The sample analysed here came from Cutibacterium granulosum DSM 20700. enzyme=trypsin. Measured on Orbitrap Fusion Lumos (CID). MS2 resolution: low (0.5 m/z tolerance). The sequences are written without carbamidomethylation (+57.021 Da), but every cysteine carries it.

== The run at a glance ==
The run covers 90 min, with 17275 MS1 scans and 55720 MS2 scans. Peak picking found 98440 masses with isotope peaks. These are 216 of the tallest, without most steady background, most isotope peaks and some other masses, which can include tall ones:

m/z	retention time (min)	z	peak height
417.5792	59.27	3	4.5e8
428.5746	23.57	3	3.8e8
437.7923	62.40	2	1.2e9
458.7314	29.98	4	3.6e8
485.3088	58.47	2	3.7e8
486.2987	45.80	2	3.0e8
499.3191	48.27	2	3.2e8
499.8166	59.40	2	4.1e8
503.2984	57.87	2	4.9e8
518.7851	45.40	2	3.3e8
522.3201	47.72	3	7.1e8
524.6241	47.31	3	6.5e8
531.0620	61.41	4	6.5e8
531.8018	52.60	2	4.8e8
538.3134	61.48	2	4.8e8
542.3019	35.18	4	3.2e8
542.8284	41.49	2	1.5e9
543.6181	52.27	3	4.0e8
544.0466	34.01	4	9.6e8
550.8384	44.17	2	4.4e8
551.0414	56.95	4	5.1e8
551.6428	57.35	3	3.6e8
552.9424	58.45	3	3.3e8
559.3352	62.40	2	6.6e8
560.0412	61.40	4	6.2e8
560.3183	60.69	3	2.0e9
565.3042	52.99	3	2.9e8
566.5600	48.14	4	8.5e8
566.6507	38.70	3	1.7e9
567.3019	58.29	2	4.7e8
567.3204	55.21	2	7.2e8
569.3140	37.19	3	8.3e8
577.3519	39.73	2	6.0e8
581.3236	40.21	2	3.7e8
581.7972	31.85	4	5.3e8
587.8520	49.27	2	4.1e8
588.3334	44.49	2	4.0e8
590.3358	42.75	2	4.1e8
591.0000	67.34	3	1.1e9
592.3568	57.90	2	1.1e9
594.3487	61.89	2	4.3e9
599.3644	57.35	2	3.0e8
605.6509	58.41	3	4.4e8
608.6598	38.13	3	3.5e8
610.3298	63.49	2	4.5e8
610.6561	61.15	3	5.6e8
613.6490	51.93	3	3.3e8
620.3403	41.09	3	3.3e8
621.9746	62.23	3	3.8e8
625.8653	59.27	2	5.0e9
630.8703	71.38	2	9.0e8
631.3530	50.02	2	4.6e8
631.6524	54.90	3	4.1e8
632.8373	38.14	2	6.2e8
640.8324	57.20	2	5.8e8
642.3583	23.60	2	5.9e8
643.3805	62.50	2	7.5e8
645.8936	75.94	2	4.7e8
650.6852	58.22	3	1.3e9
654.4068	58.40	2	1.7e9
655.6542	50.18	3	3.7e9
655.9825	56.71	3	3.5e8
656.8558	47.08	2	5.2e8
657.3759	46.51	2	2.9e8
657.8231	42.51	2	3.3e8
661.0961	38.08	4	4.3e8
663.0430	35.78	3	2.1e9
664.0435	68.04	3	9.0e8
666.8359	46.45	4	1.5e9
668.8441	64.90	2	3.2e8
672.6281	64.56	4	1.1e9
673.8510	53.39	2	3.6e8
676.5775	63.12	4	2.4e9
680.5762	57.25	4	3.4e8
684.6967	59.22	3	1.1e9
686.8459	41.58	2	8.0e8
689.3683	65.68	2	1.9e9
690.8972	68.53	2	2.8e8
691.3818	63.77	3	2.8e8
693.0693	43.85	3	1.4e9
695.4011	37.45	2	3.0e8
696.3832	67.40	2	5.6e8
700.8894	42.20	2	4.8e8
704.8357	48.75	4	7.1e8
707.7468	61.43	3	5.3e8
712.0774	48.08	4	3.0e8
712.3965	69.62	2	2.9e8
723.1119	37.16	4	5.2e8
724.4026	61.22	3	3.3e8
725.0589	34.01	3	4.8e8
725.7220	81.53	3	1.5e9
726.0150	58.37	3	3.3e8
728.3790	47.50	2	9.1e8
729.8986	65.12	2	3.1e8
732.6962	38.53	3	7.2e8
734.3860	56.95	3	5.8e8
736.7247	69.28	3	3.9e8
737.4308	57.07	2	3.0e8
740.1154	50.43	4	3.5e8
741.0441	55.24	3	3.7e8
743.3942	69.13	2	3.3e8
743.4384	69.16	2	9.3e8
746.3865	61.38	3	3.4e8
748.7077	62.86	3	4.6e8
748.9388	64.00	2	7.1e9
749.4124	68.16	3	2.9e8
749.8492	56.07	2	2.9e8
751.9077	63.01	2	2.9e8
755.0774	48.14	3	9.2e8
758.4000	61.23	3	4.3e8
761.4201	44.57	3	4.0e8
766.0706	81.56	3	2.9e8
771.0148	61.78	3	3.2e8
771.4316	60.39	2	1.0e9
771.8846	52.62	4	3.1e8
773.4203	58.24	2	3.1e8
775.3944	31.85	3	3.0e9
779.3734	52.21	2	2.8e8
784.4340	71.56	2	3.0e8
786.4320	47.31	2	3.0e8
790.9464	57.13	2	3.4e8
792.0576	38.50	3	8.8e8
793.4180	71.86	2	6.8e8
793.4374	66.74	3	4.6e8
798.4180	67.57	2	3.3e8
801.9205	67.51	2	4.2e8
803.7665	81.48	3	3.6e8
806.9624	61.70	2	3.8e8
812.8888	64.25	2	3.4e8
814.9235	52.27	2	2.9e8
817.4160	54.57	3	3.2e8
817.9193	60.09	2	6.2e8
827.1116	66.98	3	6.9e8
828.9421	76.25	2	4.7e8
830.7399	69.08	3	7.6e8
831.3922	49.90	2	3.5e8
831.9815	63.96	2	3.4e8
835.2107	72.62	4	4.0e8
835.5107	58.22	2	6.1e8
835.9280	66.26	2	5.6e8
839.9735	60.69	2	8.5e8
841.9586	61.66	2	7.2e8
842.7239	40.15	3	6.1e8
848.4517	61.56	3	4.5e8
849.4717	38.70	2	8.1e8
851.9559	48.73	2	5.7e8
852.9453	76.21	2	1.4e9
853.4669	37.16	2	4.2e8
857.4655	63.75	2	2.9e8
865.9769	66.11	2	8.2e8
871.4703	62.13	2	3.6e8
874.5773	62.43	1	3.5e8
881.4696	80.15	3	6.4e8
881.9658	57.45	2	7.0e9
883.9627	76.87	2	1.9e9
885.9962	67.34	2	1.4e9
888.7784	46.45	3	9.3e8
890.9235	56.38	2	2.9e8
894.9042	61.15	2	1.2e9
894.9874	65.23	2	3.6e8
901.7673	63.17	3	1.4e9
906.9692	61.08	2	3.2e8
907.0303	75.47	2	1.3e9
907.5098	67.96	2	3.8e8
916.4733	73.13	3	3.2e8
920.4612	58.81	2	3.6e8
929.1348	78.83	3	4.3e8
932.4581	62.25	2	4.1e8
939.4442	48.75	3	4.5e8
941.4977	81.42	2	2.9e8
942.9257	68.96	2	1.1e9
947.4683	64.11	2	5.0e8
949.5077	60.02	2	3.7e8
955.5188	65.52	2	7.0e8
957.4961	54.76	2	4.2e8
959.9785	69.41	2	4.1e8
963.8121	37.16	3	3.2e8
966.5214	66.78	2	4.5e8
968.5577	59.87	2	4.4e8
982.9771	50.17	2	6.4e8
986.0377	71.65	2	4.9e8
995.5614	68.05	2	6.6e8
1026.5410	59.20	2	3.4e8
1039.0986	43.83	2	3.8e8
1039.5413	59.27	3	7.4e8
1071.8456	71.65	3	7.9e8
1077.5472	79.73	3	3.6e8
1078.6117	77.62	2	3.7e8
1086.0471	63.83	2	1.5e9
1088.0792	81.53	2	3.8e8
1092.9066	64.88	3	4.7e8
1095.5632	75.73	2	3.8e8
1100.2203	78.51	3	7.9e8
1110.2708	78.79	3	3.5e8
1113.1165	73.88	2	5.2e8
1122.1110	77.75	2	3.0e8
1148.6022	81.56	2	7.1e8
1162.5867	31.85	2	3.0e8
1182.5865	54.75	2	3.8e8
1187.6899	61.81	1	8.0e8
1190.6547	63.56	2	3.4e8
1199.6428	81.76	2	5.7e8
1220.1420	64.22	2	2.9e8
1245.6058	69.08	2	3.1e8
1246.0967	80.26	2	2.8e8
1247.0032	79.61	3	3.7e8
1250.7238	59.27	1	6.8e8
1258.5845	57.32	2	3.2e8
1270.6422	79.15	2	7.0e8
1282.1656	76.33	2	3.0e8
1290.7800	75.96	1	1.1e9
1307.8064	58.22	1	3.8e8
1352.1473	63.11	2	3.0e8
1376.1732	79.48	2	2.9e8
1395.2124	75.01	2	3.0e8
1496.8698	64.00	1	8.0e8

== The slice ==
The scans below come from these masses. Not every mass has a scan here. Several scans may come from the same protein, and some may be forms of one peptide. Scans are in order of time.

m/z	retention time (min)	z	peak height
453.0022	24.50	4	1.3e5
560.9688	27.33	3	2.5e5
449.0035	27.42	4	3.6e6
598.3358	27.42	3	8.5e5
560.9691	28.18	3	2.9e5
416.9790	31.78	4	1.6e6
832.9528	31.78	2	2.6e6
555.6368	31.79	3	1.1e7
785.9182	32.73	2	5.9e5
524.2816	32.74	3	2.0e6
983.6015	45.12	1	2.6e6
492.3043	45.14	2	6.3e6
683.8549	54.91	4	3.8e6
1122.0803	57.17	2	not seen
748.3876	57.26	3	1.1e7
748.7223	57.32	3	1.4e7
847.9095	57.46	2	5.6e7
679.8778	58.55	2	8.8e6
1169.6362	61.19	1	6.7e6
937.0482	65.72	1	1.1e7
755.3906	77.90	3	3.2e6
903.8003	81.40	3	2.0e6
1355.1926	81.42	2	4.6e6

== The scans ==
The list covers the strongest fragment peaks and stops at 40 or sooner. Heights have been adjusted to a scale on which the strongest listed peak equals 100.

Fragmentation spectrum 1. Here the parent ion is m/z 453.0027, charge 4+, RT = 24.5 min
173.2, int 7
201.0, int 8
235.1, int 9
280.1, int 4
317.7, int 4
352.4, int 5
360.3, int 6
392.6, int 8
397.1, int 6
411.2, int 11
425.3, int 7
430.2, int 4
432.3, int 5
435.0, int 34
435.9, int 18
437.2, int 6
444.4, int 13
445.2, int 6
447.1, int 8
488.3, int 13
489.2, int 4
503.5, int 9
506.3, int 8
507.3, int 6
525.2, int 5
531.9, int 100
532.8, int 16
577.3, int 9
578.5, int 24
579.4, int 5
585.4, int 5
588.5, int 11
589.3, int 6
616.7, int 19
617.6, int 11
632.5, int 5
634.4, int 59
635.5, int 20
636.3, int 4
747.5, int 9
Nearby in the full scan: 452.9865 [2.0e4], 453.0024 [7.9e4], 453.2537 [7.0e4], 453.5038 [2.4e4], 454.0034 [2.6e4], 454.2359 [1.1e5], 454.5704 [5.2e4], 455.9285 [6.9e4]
Call: KYLTAGIGVHHAGM[+15.9949]LPK
Probability correct: 0.90
Protein: Ski2-type helicase (H641_04114, U1FBW7)
Peak assignments:
ion	m/z
y6	632.5
y9^2+ +VHH	503.5
y10^2+ +G	531.9
y11^2+ +I	588.5
y11^3+	392.6
b4	506.3
b5 +A	577.3
b6 +G	634.4
b7 +I	747.5
b4-H2O	488.3
y12^2+ or b12-NH3^2+	616.7
b6 isotope	635.5

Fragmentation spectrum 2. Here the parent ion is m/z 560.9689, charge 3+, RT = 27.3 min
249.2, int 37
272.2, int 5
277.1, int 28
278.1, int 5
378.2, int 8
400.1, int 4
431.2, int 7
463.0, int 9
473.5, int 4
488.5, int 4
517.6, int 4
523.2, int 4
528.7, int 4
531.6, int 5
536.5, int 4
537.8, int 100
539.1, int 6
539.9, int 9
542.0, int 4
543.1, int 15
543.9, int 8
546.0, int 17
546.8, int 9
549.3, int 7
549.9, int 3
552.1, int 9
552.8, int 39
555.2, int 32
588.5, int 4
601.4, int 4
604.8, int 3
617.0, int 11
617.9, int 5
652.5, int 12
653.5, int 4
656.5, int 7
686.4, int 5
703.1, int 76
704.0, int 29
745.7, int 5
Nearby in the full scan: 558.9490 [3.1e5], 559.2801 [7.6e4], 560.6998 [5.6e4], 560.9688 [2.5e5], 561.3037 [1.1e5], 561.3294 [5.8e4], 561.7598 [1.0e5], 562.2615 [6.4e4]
Call: YLTAGIGVHHAGM[+15.9949]LPK
Probability correct: 0.90
Protein: Ski2-type helicase (H641_04114, U1FBW7)
Peak assignments:
ion	m/z
y11^2+	588.5
y12^2+ +G	617.0
y13^2+ +A	652.5
y14^2+ +T	703.1
b2 +YL	277.1
b3 +T	378.2
b4-H2O	431.2
b6-H2O	601.4
b11-H2O^2+	552.1
a2	249.2
parent-H2O^3+	555.2

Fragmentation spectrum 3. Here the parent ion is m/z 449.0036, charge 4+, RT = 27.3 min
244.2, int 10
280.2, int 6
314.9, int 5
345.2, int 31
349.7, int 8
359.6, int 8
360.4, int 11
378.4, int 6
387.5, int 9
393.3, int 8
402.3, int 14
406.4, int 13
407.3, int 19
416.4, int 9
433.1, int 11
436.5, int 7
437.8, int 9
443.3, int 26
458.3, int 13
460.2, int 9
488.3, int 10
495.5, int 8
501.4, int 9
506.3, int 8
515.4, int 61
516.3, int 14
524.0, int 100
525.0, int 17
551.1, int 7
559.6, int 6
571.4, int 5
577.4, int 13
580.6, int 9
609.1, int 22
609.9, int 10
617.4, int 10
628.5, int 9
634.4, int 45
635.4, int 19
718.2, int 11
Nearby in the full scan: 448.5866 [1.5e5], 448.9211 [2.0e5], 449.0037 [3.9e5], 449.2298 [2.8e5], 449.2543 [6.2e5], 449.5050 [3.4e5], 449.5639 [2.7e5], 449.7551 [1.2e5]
Against scan 1, this peptide measures about 16.00 Da lighter. The peaks in common include scan 1's b4, b5 and b6. Moved by the same mass, divided by the ion's charge: that scan's y10^2+ to 524.0.
Call: KYLTAGIGVHHAGMLPK
Probability correct: 0.99
Protein: Ski2-type helicase (H641_04114, U1FBW7)
Peak assignments:
ion	m/z
y2 +PK	244.2
y4 +ML	488.3
y10^2+	524.0
y10^3+	349.7
y12^2+ +GI	609.1
b4	506.3
b5 +A	577.4
b6 +G	634.4
b6-NH3	617.4
y11^2+ or b11-H2O^2+	580.6
b6 isotope	635.4

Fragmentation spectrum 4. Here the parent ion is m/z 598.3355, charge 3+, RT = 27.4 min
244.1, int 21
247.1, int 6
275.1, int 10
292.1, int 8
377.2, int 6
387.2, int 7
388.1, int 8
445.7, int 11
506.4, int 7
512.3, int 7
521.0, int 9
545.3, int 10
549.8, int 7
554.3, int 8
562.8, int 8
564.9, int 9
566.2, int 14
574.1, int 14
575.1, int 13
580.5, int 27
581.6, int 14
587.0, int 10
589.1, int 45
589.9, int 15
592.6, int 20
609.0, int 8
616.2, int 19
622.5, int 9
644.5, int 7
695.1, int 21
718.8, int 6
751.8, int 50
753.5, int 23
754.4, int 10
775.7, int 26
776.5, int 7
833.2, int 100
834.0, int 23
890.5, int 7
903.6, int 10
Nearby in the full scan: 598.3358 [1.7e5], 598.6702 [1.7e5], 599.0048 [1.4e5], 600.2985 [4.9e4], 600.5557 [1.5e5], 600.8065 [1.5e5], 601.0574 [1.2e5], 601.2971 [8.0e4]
Same neutral mass as scan 3, in a different charge state and at about the same time. Recurring here: that scan's b4, y2 and y12^2+.
Call: KYLTAGIGVHHAGMLPK
Probability correct: 0.99
Protein: Ski2-type helicase (H641_04114, U1FBW7)
Peak assignments:
ion	m/z
y2 +PK	244.1
y5 +GML	545.3
y7 +HA	753.5
y8 +H	890.5
y8^2+	445.7
y12^2+	609.0
y14^2+ +TA	695.1
y15^2+ +L	751.8
y16^2+ +Y	833.2
b2 +KY	292.1
b4 +LT	506.4
b9	903.6
b10^2+ +H	521.0
b11^2+ +H	589.1
b14^2+ +AGM	718.8
b15^2+ +L	775.7
b2-NH3	275.1
y11^2+ or b11-H2O^2+	580.5
parent-H2O^3+	592.6
y7 isotope	754.4

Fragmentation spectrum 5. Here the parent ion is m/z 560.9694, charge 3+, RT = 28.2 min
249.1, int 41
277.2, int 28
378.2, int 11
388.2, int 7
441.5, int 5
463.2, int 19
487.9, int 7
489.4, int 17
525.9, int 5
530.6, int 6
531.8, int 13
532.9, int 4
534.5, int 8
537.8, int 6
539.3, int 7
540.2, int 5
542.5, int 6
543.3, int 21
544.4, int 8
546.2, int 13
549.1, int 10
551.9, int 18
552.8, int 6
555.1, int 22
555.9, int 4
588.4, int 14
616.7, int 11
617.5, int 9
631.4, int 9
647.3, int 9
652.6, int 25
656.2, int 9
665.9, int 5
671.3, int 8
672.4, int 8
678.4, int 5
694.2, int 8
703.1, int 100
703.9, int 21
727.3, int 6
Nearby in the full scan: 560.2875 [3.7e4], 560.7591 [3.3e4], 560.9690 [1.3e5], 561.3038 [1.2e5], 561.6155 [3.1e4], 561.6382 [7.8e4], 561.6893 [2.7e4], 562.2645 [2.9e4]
Same precursor as scan 2. Shared peaks include scan 2's b2, b3, y11^2+, y12^2+, y13^2+ and y14^2+.
Call: YLTAGIGVHHAGM[+15.9949]LPK
Probability correct: 0.90
Protein: Ski2-type helicase (H641_04114, U1FBW7)
Peak assignments:
ion	m/z
y10^2+	531.8
y11^2+ +I	588.4
y12^2+ +G	616.7
y13^2+ +A	652.6
y14^2+ +T	703.1
b2 +YL	277.2
b3 +T	378.2
b8^2+	388.2
y5-H2O	543.3
b11-H2O^2+	551.9
a2	249.1
parent-H2O^3+	555.1
y5-H2O isotope	544.4

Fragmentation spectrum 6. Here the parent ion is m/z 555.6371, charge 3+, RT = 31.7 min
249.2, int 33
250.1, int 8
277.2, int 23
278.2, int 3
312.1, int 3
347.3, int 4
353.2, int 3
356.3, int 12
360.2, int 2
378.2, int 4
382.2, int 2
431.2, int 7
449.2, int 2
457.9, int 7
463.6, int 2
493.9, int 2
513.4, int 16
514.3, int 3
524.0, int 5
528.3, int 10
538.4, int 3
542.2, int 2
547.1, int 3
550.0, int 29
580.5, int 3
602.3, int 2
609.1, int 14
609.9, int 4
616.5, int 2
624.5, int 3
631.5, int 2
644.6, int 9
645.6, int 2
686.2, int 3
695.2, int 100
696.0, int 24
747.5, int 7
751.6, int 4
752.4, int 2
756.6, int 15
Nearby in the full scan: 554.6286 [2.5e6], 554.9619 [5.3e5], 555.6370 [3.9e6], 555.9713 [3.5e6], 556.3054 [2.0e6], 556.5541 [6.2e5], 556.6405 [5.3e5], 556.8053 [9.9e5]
Compared with scan 2, the neutral mass is about 16.00 Da lighter. Recurring here: that scan's b2 and b3. Moved by the same mass, divided by the ion's charge: that scan's y12^2+ to 609.1, y13^2+ to 644.6, y14^2+ to 695.2.
Call: YLTAGIGVHHAGMLPK
Probability correct: 0.90
Protein: Ski2-type helicase (H641_04114, U1FBW7)
Peak assignments:
ion	m/z
y6	616.5
y10^2+	524.0
y12^2+ +GI	609.1
y13^2+ +A	644.6
y14^2+ +T	695.2
b2 +YL	277.2
b3 +T	378.2
b4 +A	449.2
y5-NH3	528.3
b4-H2O	431.2
a2	249.2
parent-H2O^3+	550.0

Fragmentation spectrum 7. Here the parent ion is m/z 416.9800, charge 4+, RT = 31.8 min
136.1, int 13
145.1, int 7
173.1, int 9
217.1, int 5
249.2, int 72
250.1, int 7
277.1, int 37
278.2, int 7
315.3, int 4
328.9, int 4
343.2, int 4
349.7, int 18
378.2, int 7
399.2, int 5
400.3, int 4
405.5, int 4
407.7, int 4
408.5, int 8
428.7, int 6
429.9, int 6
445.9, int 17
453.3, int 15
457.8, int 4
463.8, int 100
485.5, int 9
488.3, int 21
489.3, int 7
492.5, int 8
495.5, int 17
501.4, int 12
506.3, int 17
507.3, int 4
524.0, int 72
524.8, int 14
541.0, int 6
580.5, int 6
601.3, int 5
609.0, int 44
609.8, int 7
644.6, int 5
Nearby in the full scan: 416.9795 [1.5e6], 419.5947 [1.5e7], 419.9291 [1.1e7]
Same neutral mass as scan 6, in a different charge state and at about the same time. Recurring here: scan 6's b2, b3, y10^2+, y12^2+ and y13^2+.
Call: YLTAGIGVHHAGMLPK
Probability correct: 0.99
Protein: Ski2-type helicase (H641_04114, U1FBW7)
Peak assignments:
ion	m/z
y4	488.3
y8^2+	445.9
y9^2+ +V	495.5
y10^2+ +G	524.0
y10^3+	349.7
y12^2+ +GI	609.0
y13^2+ +A	644.6
y14^3+ +T	463.8
y15^3+ +L	501.4
b2 +YL	277.1
b3 +T	378.2
b5 +AG	506.3
b6-H2O	601.3
a2	249.2
imm(Y)	136.1
y4 isotope	489.3
b5 isotope	507.3

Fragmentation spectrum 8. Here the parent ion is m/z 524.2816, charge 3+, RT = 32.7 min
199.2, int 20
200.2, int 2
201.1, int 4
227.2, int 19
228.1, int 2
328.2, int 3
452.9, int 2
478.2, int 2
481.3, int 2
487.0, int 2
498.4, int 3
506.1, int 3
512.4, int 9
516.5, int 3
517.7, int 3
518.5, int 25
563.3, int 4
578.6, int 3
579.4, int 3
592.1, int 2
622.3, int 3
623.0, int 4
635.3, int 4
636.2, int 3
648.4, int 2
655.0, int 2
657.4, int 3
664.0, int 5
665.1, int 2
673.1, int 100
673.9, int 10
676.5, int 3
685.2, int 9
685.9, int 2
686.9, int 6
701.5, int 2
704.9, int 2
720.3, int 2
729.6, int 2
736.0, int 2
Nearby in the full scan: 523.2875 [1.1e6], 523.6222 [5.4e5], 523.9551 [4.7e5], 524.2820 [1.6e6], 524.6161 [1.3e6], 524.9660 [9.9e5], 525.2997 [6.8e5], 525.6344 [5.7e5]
Call: LITSTPETLHATMR
Probability correct: 0.90
Protein: Ski2-type helicase (H641_04114, U1FBW7)
Peak assignments:
ion	m/z
y4	478.2
y11^2+	622.3
y12^2+ +T	673.1
y13^2+ +I	729.6
b2 +LI	227.2
b3 +T	328.2
b5 +ST	516.5
b5-H2O	498.4
a2	199.2
parent-H2O^3+	518.5

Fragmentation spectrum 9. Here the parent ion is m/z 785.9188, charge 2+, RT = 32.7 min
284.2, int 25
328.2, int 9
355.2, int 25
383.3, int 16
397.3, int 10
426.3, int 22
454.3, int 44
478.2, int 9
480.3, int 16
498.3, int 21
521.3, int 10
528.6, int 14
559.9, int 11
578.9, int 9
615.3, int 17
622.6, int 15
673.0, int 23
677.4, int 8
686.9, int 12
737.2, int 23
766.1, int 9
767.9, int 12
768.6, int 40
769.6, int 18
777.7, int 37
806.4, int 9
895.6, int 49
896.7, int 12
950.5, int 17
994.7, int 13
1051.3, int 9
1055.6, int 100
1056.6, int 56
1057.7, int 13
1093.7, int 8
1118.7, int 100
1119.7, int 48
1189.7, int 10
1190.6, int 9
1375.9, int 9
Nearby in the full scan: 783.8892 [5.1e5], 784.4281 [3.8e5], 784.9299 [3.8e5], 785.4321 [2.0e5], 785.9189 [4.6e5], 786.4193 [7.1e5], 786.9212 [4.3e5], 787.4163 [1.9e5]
The same neutral mass as scan 8, at another charge and at about the same time. The peaks in common include that scan's b3, y4, y11^2+ and y12^2+.
Call: LITSTPETLHATMR
Probability correct: 0.90
Protein: Ski2-type helicase (H641_04114, U1FBW7)
Peak assignments:
ion	m/z
y4	478.2
y5 +H	615.3
y9	1055.6
y9^2+	528.6
y10^2+ +T	578.9
y11^2+ +S	622.6
y12^2+ +T	673.0
b3 +LIT	328.2
b10	1093.7
b4-H2O	397.3
b5-H2O	498.3
y9 isotope	1056.6

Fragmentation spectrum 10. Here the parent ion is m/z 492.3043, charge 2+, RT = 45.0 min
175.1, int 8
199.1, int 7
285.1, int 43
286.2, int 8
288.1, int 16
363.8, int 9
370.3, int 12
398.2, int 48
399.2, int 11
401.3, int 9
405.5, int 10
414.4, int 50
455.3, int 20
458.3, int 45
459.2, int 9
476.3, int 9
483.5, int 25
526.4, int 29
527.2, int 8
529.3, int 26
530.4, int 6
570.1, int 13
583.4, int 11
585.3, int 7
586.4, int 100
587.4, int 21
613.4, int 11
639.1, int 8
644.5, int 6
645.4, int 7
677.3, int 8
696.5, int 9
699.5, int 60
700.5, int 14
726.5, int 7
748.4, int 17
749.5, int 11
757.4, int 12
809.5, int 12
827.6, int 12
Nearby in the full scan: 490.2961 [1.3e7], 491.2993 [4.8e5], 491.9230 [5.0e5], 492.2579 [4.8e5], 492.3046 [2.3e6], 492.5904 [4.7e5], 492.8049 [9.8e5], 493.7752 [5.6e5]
Call: GVQIGAGLLR
Probability correct: 0.99
Protein: Ski2-type helicase (H641_04114, U1FBW7)
Peak assignments:
ion	m/z
y1 +R	175.1
y2 +L	288.1
y3 +L	401.3
y4 +G	458.3
y5 +A	529.3
y6 +G	586.4
y7 +I	699.5
y8 +Q	827.6
y8^2+	414.4
b3 +GVQ	285.1
b4 +I	398.2
b5 +G	455.3
b6 +A	526.4
b7 +G	583.4
b8 +L	696.5
b9 +L	809.5
a4	370.3
parent-H2O^2+	483.5
b4 isotope	399.2
y4 isotope	459.2
y5 isotope	530.4
y6 isotope	587.4
y7 isotope	700.5

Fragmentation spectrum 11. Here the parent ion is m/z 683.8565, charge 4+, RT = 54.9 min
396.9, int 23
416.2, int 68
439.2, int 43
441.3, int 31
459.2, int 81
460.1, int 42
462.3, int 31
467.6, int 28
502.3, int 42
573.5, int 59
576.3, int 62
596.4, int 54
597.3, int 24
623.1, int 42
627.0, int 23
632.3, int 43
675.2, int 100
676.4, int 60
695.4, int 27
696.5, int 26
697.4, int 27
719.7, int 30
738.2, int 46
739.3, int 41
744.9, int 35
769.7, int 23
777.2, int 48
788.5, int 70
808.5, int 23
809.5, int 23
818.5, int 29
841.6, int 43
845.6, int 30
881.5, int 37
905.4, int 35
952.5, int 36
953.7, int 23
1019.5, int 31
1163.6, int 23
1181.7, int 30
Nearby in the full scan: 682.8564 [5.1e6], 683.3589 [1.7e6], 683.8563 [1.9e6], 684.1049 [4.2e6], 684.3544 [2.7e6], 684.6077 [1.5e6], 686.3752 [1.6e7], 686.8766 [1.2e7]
Call: ADHDTIADLVEDGKAPIYIVHPSQK
Probability correct: 0.99
Protein: Ski2-type helicase (H641_04114, U1FBW7)
Peak assignments:
ion	m/z
y4	459.2
y5 +H	596.4
y6 +V	695.4
y7 +I	808.5
y10 +PIY	1181.7
y11^2+ +A	627.0
y13^2+ +GK	719.7
y14^2+ +D	777.2
y15^2+ +E	841.6
y17^3+ +LV	632.3
b4	439.2
b9	952.5
b17^2+	881.5
b19^2+ +YI	1019.5
y10-H2O or b11-NH3	1163.6
y5 isotope	597.3

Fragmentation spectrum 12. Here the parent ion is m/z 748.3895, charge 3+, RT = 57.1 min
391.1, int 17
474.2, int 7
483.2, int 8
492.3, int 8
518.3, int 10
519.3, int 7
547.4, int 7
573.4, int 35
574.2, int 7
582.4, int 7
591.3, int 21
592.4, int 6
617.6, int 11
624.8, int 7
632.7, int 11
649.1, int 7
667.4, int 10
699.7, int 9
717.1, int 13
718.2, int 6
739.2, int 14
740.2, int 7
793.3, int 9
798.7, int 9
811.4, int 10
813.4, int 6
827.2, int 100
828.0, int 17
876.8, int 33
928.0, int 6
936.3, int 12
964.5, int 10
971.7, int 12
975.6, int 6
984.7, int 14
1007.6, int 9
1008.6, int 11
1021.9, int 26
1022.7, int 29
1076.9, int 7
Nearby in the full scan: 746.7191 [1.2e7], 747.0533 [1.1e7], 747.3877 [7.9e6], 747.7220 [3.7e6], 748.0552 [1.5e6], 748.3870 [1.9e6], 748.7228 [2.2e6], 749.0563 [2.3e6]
Call: AGFDTVGYVVAQAPEHVVANAK
Probability correct: 0.99
Protein: Ski2-type helicase (H641_04114, U1FBW7)
Peak assignments:
ion	m/z
y9	964.5
y10^2+ +A	518.3
y11^2+ +Q	582.4
y13^2+ +VA	667.4
y14^2+ +V	717.1
y15^2+ +Y	798.7
y16^2+ +G	827.2
y17^2+ +V	876.8
y19^2+ +DT	984.7
b4	391.1
b5 +T	492.3
b6 +V	591.3
b8 +GY	811.4
y19-H2O^2+	975.6
b5-H2O	474.2
b8-H2O	793.3
b6-H2O or y11-H2O^2+	573.4
b6 isotope	592.4

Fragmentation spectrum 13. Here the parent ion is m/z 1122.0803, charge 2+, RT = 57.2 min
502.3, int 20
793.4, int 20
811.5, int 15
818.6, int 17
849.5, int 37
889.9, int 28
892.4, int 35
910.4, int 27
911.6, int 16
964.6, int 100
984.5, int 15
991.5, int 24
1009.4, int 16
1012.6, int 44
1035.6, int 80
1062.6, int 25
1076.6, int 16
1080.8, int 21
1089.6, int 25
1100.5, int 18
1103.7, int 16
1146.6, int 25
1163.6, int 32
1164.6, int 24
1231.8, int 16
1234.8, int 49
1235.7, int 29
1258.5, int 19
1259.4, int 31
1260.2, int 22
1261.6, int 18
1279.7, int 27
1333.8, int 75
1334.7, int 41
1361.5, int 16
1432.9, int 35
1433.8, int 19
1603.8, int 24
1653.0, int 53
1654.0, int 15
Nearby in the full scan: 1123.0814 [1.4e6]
Same neutral mass as scan 12, at another charge and at about the same time. Shared peaks include that scan's b8, y9 and y19^2+.
Call: AGFDTVGYVVAQAPEHVVANAK
Probability correct: 0.90
Protein: Ski2-type helicase (H641_04114, U1FBW7)
Peak assignments:
ion	m/z
y5	502.3
y9	964.6
y10 +A	1035.6
y11 +Q	1163.6
y12 +A	1234.8
y13 +V	1333.8
y14 +V	1432.9
y16 +GY	1653.0
y19^2+ +DTV	984.5
b8	811.5
b9 +V	910.4
b10 +V	1009.4
b13 +AQA	1279.7
y8-H2O	849.5
y11-NH3	1146.6
b8-H2O	793.4
b9-H2O	892.4
b10-H2O	991.5
b11-H2O	1062.6
b13-H2O	1261.6
y11 isotope	1164.6
y12 isotope	1235.7
y13 isotope	1334.7
y14 isotope	1433.8
y16 isotope	1654.0

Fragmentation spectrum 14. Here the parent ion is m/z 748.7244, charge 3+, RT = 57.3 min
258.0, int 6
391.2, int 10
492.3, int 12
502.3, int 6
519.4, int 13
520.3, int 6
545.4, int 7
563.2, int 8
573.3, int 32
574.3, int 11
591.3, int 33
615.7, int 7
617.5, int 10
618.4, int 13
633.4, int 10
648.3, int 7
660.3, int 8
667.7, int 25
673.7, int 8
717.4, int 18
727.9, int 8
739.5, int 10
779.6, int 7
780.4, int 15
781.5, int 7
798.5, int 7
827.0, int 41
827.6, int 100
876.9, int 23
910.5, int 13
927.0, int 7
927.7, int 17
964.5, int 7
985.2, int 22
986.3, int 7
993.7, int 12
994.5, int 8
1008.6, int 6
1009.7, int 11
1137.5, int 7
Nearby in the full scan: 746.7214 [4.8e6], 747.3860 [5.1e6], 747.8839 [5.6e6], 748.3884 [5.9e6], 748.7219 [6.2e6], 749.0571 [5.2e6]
Call: AGFDTVGYVVAQAPEHVVANAK isolated at M+1
Probability correct: 0.60
Not ruled out: AGFDTVGYVVAQ[+0.9840]APEHVVANAK, 0.20; AGFDTVGYVVAQAPEHVVAN[+0.9840]AK, 0.10
Protein: Ski2-type helicase (H641_04114, U1FBW7)
Peak assignments for the leading candidate:
ion	m/z
y5	502.3
y9	964.5
y13^2+	667.7
y15^2+ +YV	798.5
y16^2+ +G	827.0
y17^2+ +V	876.9
y18^2+ +T	927.0
b4	391.2
b5 +T	492.3
b6 +V	591.3
b7 +G	648.3
b9 +YV	910.5
b6-H2O or y11-H2O^2+	573.3

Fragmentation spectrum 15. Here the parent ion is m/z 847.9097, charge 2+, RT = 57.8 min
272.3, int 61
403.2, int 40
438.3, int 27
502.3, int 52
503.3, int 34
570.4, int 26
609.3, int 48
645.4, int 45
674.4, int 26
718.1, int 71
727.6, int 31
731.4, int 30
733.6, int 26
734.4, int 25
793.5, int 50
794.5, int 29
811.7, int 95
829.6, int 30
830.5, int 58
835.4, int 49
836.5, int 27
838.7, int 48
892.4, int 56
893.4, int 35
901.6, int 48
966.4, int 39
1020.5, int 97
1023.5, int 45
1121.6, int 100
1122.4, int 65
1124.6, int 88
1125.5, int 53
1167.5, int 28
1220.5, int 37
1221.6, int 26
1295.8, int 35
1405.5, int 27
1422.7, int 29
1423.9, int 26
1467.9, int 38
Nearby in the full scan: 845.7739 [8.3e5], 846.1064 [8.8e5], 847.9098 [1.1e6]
Call: LQSAGITGMSMDMVPR isolated at M+1
Probability correct: 0.90
Protein: NAD(P) transhydrogenase subunit alpha (L860_08065, A0A9X5LT28)
Peak assignments:
ion	m/z
y2 +PR	272.3
y4 +MV	502.3
y7 +SMD	835.4
y8 +M	966.4
y9 +G	1023.5
y10 +T	1124.6
b6	570.4
b14	1422.7
y6-NH3	731.4
y13-H2O^2+	674.4
b14-NH3	1405.5
parent-H2O^2+	838.7
y7 isotope	836.5
y10 isotope	1125.5
b14 isotope	1423.9

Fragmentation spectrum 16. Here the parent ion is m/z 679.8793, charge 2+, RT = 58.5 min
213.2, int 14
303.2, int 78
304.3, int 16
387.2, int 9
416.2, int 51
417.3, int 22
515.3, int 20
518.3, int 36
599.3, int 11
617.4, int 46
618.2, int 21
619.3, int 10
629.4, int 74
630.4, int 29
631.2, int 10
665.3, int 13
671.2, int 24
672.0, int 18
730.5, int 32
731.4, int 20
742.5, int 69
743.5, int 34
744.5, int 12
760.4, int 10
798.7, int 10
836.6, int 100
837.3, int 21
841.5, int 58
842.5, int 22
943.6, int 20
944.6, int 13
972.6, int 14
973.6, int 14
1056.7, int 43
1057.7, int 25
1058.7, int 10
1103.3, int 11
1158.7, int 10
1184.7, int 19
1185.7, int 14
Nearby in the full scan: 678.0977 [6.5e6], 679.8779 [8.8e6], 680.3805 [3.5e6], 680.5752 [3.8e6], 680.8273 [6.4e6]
Call: VTDAMVLNVLQR
Probability correct: 0.99
Protein: Ski2-type helicase (H641_04114, U1FBW7)
Peak assignments:
ion	m/z
y2 +QR	303.2
y3 +L	416.2
y4 +V	515.3
y5 +N	629.4
y6 +L	742.5
y7 +V	841.5
y8 +M	972.6
y10 +DA	1158.7
b4	387.2
b5 +M	518.3
b6 +V	617.4
b7 +L	730.5
b9 +NV	943.6
b10 +L	1056.7
b11 +Q	1184.7
b6-H2O	599.3
parent-H2O^2+	671.2
b6 isotope	618.2
y6 isotope	743.5
y7 isotope	842.5
b9 isotope	944.6
b10 isotope	1057.7
b11 isotope	1185.7

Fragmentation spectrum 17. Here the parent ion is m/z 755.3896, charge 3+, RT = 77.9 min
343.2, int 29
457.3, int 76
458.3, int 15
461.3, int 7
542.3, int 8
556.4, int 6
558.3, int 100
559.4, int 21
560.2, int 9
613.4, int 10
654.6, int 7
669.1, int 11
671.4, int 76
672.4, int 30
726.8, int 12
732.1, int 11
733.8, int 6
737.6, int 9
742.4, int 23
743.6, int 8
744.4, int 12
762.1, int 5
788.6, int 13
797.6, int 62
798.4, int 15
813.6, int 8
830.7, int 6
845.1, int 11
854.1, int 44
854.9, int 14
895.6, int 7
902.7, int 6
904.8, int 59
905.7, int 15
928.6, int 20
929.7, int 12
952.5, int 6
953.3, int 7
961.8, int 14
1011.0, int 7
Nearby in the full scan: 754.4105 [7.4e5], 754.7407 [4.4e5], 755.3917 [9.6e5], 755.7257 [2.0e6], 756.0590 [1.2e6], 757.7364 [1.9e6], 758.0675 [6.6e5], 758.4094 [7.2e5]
Call: DEDTVTAIQHIIDAAITNPAR
Probability correct: 0.99
Protein: Ski2-type helicase (H641_04114, U1FBW7)
Peak assignments:
ion	m/z
y3 +PAR	343.2
y4 +N	457.3
y5 +T	558.3
y6 +I	671.4
y7 +A	742.4
y8 +A	813.6
y9 +D	928.6
y17^2+	902.7
y19^2+ +DT	1011.0
b4	461.3
b12^2+	669.1
b13^2+ +D	726.8
b14^2+ +A	762.1
b15^2+ +A	797.6
b16^2+ +I	854.1
b17^2+ +T	904.8
b18^2+ +N	961.8
b5-H2O	542.3
b15-H2O^2+	788.6
b16-H2O^2+	845.1
b17-H2O^2+	895.6
b18-H2O^2+	952.5
y4 isotope	458.3
y5 isotope	559.4
y6 isotope	672.4
y7 isotope	743.6
y9 isotope	929.7

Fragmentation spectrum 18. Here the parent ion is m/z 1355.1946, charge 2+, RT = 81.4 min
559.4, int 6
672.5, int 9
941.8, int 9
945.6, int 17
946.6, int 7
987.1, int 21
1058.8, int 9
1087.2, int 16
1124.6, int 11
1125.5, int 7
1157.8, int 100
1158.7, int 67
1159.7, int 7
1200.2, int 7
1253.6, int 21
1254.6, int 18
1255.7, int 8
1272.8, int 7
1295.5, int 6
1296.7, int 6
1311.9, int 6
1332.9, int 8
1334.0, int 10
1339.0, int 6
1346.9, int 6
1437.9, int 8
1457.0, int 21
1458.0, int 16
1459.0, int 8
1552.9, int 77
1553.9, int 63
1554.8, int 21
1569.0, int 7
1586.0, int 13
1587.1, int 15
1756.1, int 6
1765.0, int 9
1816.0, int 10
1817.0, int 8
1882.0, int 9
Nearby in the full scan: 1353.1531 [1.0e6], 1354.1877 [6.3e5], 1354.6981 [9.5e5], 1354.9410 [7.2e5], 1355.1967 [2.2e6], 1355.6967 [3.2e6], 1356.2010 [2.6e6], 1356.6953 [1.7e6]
Call: [-17.0265]-QTVPEAERTEELADVISWLGEVVR
Probability correct: 0.90
Protein: Ski2-type helicase (H641_04114, U1FBW7)
Peak assignments:
ion	m/z
y5	559.4
y6 +L	672.5
y8 +SW	945.6
y9 +I	1058.8
y10 +V	1157.8
y11 +D	1272.8
y13 +LA	1457.0
y14 +E	1586.0
y16 +TE	1816.0
b10	1124.6
b11 +E	1253.6
b13 +LA	1437.9
b14 +D	1552.9
b16 +VI	1765.0
y14-NH3	1569.0
y8 isotope	946.6
b10 isotope	1125.5
y10 isotope	1158.7
b11 isotope	1254.6
y13 isotope	1458.0
b14 isotope	1553.9
y14 isotope	1587.1
y16 isotope	1817.0

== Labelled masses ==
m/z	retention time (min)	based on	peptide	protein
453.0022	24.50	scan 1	KYLTAGIGVHHAGM[+15.9949]LPK	Ski2-type helicase (U1FBW7)
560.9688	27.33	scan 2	YLTAGIGVHHAGM[+15.9949]LPK	Ski2-type helicase (U1FBW7)
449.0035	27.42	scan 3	KYLTAGIGVHHAGMLPK	Ski2-type helicase (U1FBW7)
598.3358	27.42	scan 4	KYLTAGIGVHHAGMLPK	Ski2-type helicase (U1FBW7)
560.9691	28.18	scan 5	YLTAGIGVHHAGM[+15.9949]LPK	Ski2-type helicase (U1FBW7)
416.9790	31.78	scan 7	YLTAGIGVHHAGMLPK	Ski2-type helicase (U1FBW7)
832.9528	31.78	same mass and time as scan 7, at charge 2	YLTAGIGVHHAGMLPK	Ski2-type helicase (U1FBW7)
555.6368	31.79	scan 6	YLTAGIGVHHAGMLPK	Ski2-type helicase (U1FBW7)
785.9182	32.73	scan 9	LITSTPETLHATMR	Ski2-type helicase (U1FBW7)
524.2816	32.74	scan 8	LITSTPETLHATMR	Ski2-type helicase (U1FBW7)
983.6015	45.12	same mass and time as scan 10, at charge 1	GVQIGAGLLR	Ski2-type helicase (U1FBW7)
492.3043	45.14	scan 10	GVQIGAGLLR	Ski2-type helicase (U1FBW7)
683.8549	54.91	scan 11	ADHDTIADLVEDGKAPIYIVHPSQK	Ski2-type helicase (U1FBW7)
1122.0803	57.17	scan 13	AGFDTVGYVVAQAPEHVVANAK	Ski2-type helicase (U1FBW7)
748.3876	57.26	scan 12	AGFDTVGYVVAQAPEHVVANAK	Ski2-type helicase (U1FBW7)
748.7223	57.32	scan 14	AGFDTVGYVVAQAPEHVVANAK isolated at M+1 (uncertain)	Ski2-type helicase (U1FBW7)
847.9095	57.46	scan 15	LQSAGITGMSMDMVPR isolated at M+1	NAD(P) transhydrogenase subunit alpha (A0A9X5LT28)
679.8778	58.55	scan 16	VTDAMVLNVLQR	Ski2-type helicase (U1FBW7)
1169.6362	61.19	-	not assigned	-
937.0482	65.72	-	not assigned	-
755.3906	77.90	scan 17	DEDTVTAIQHIIDAAITNPAR	Ski2-type helicase (U1FBW7)
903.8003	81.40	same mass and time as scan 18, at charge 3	[-17.0265]-QTVPEAERTEELADVISWLGEVVR	Ski2-type helicase (U1FBW7)
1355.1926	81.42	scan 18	[-17.0265]-QTVPEAERTEELADVISWLGEVVR	Ski2-type helicase (U1FBW7)

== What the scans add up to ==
- Scans 1, 2, 3, 4, 5, 6, 7, 8, 9, 10, 11, 12, 13, 14, 16, 17 and 18: 9 peptides of Ski2-type helicase (H641_04114, U1FBW7). These scans cover residues 244-268, 310-326, 391-412, 447-493, 501-510 and 686-709 of its 869 residues.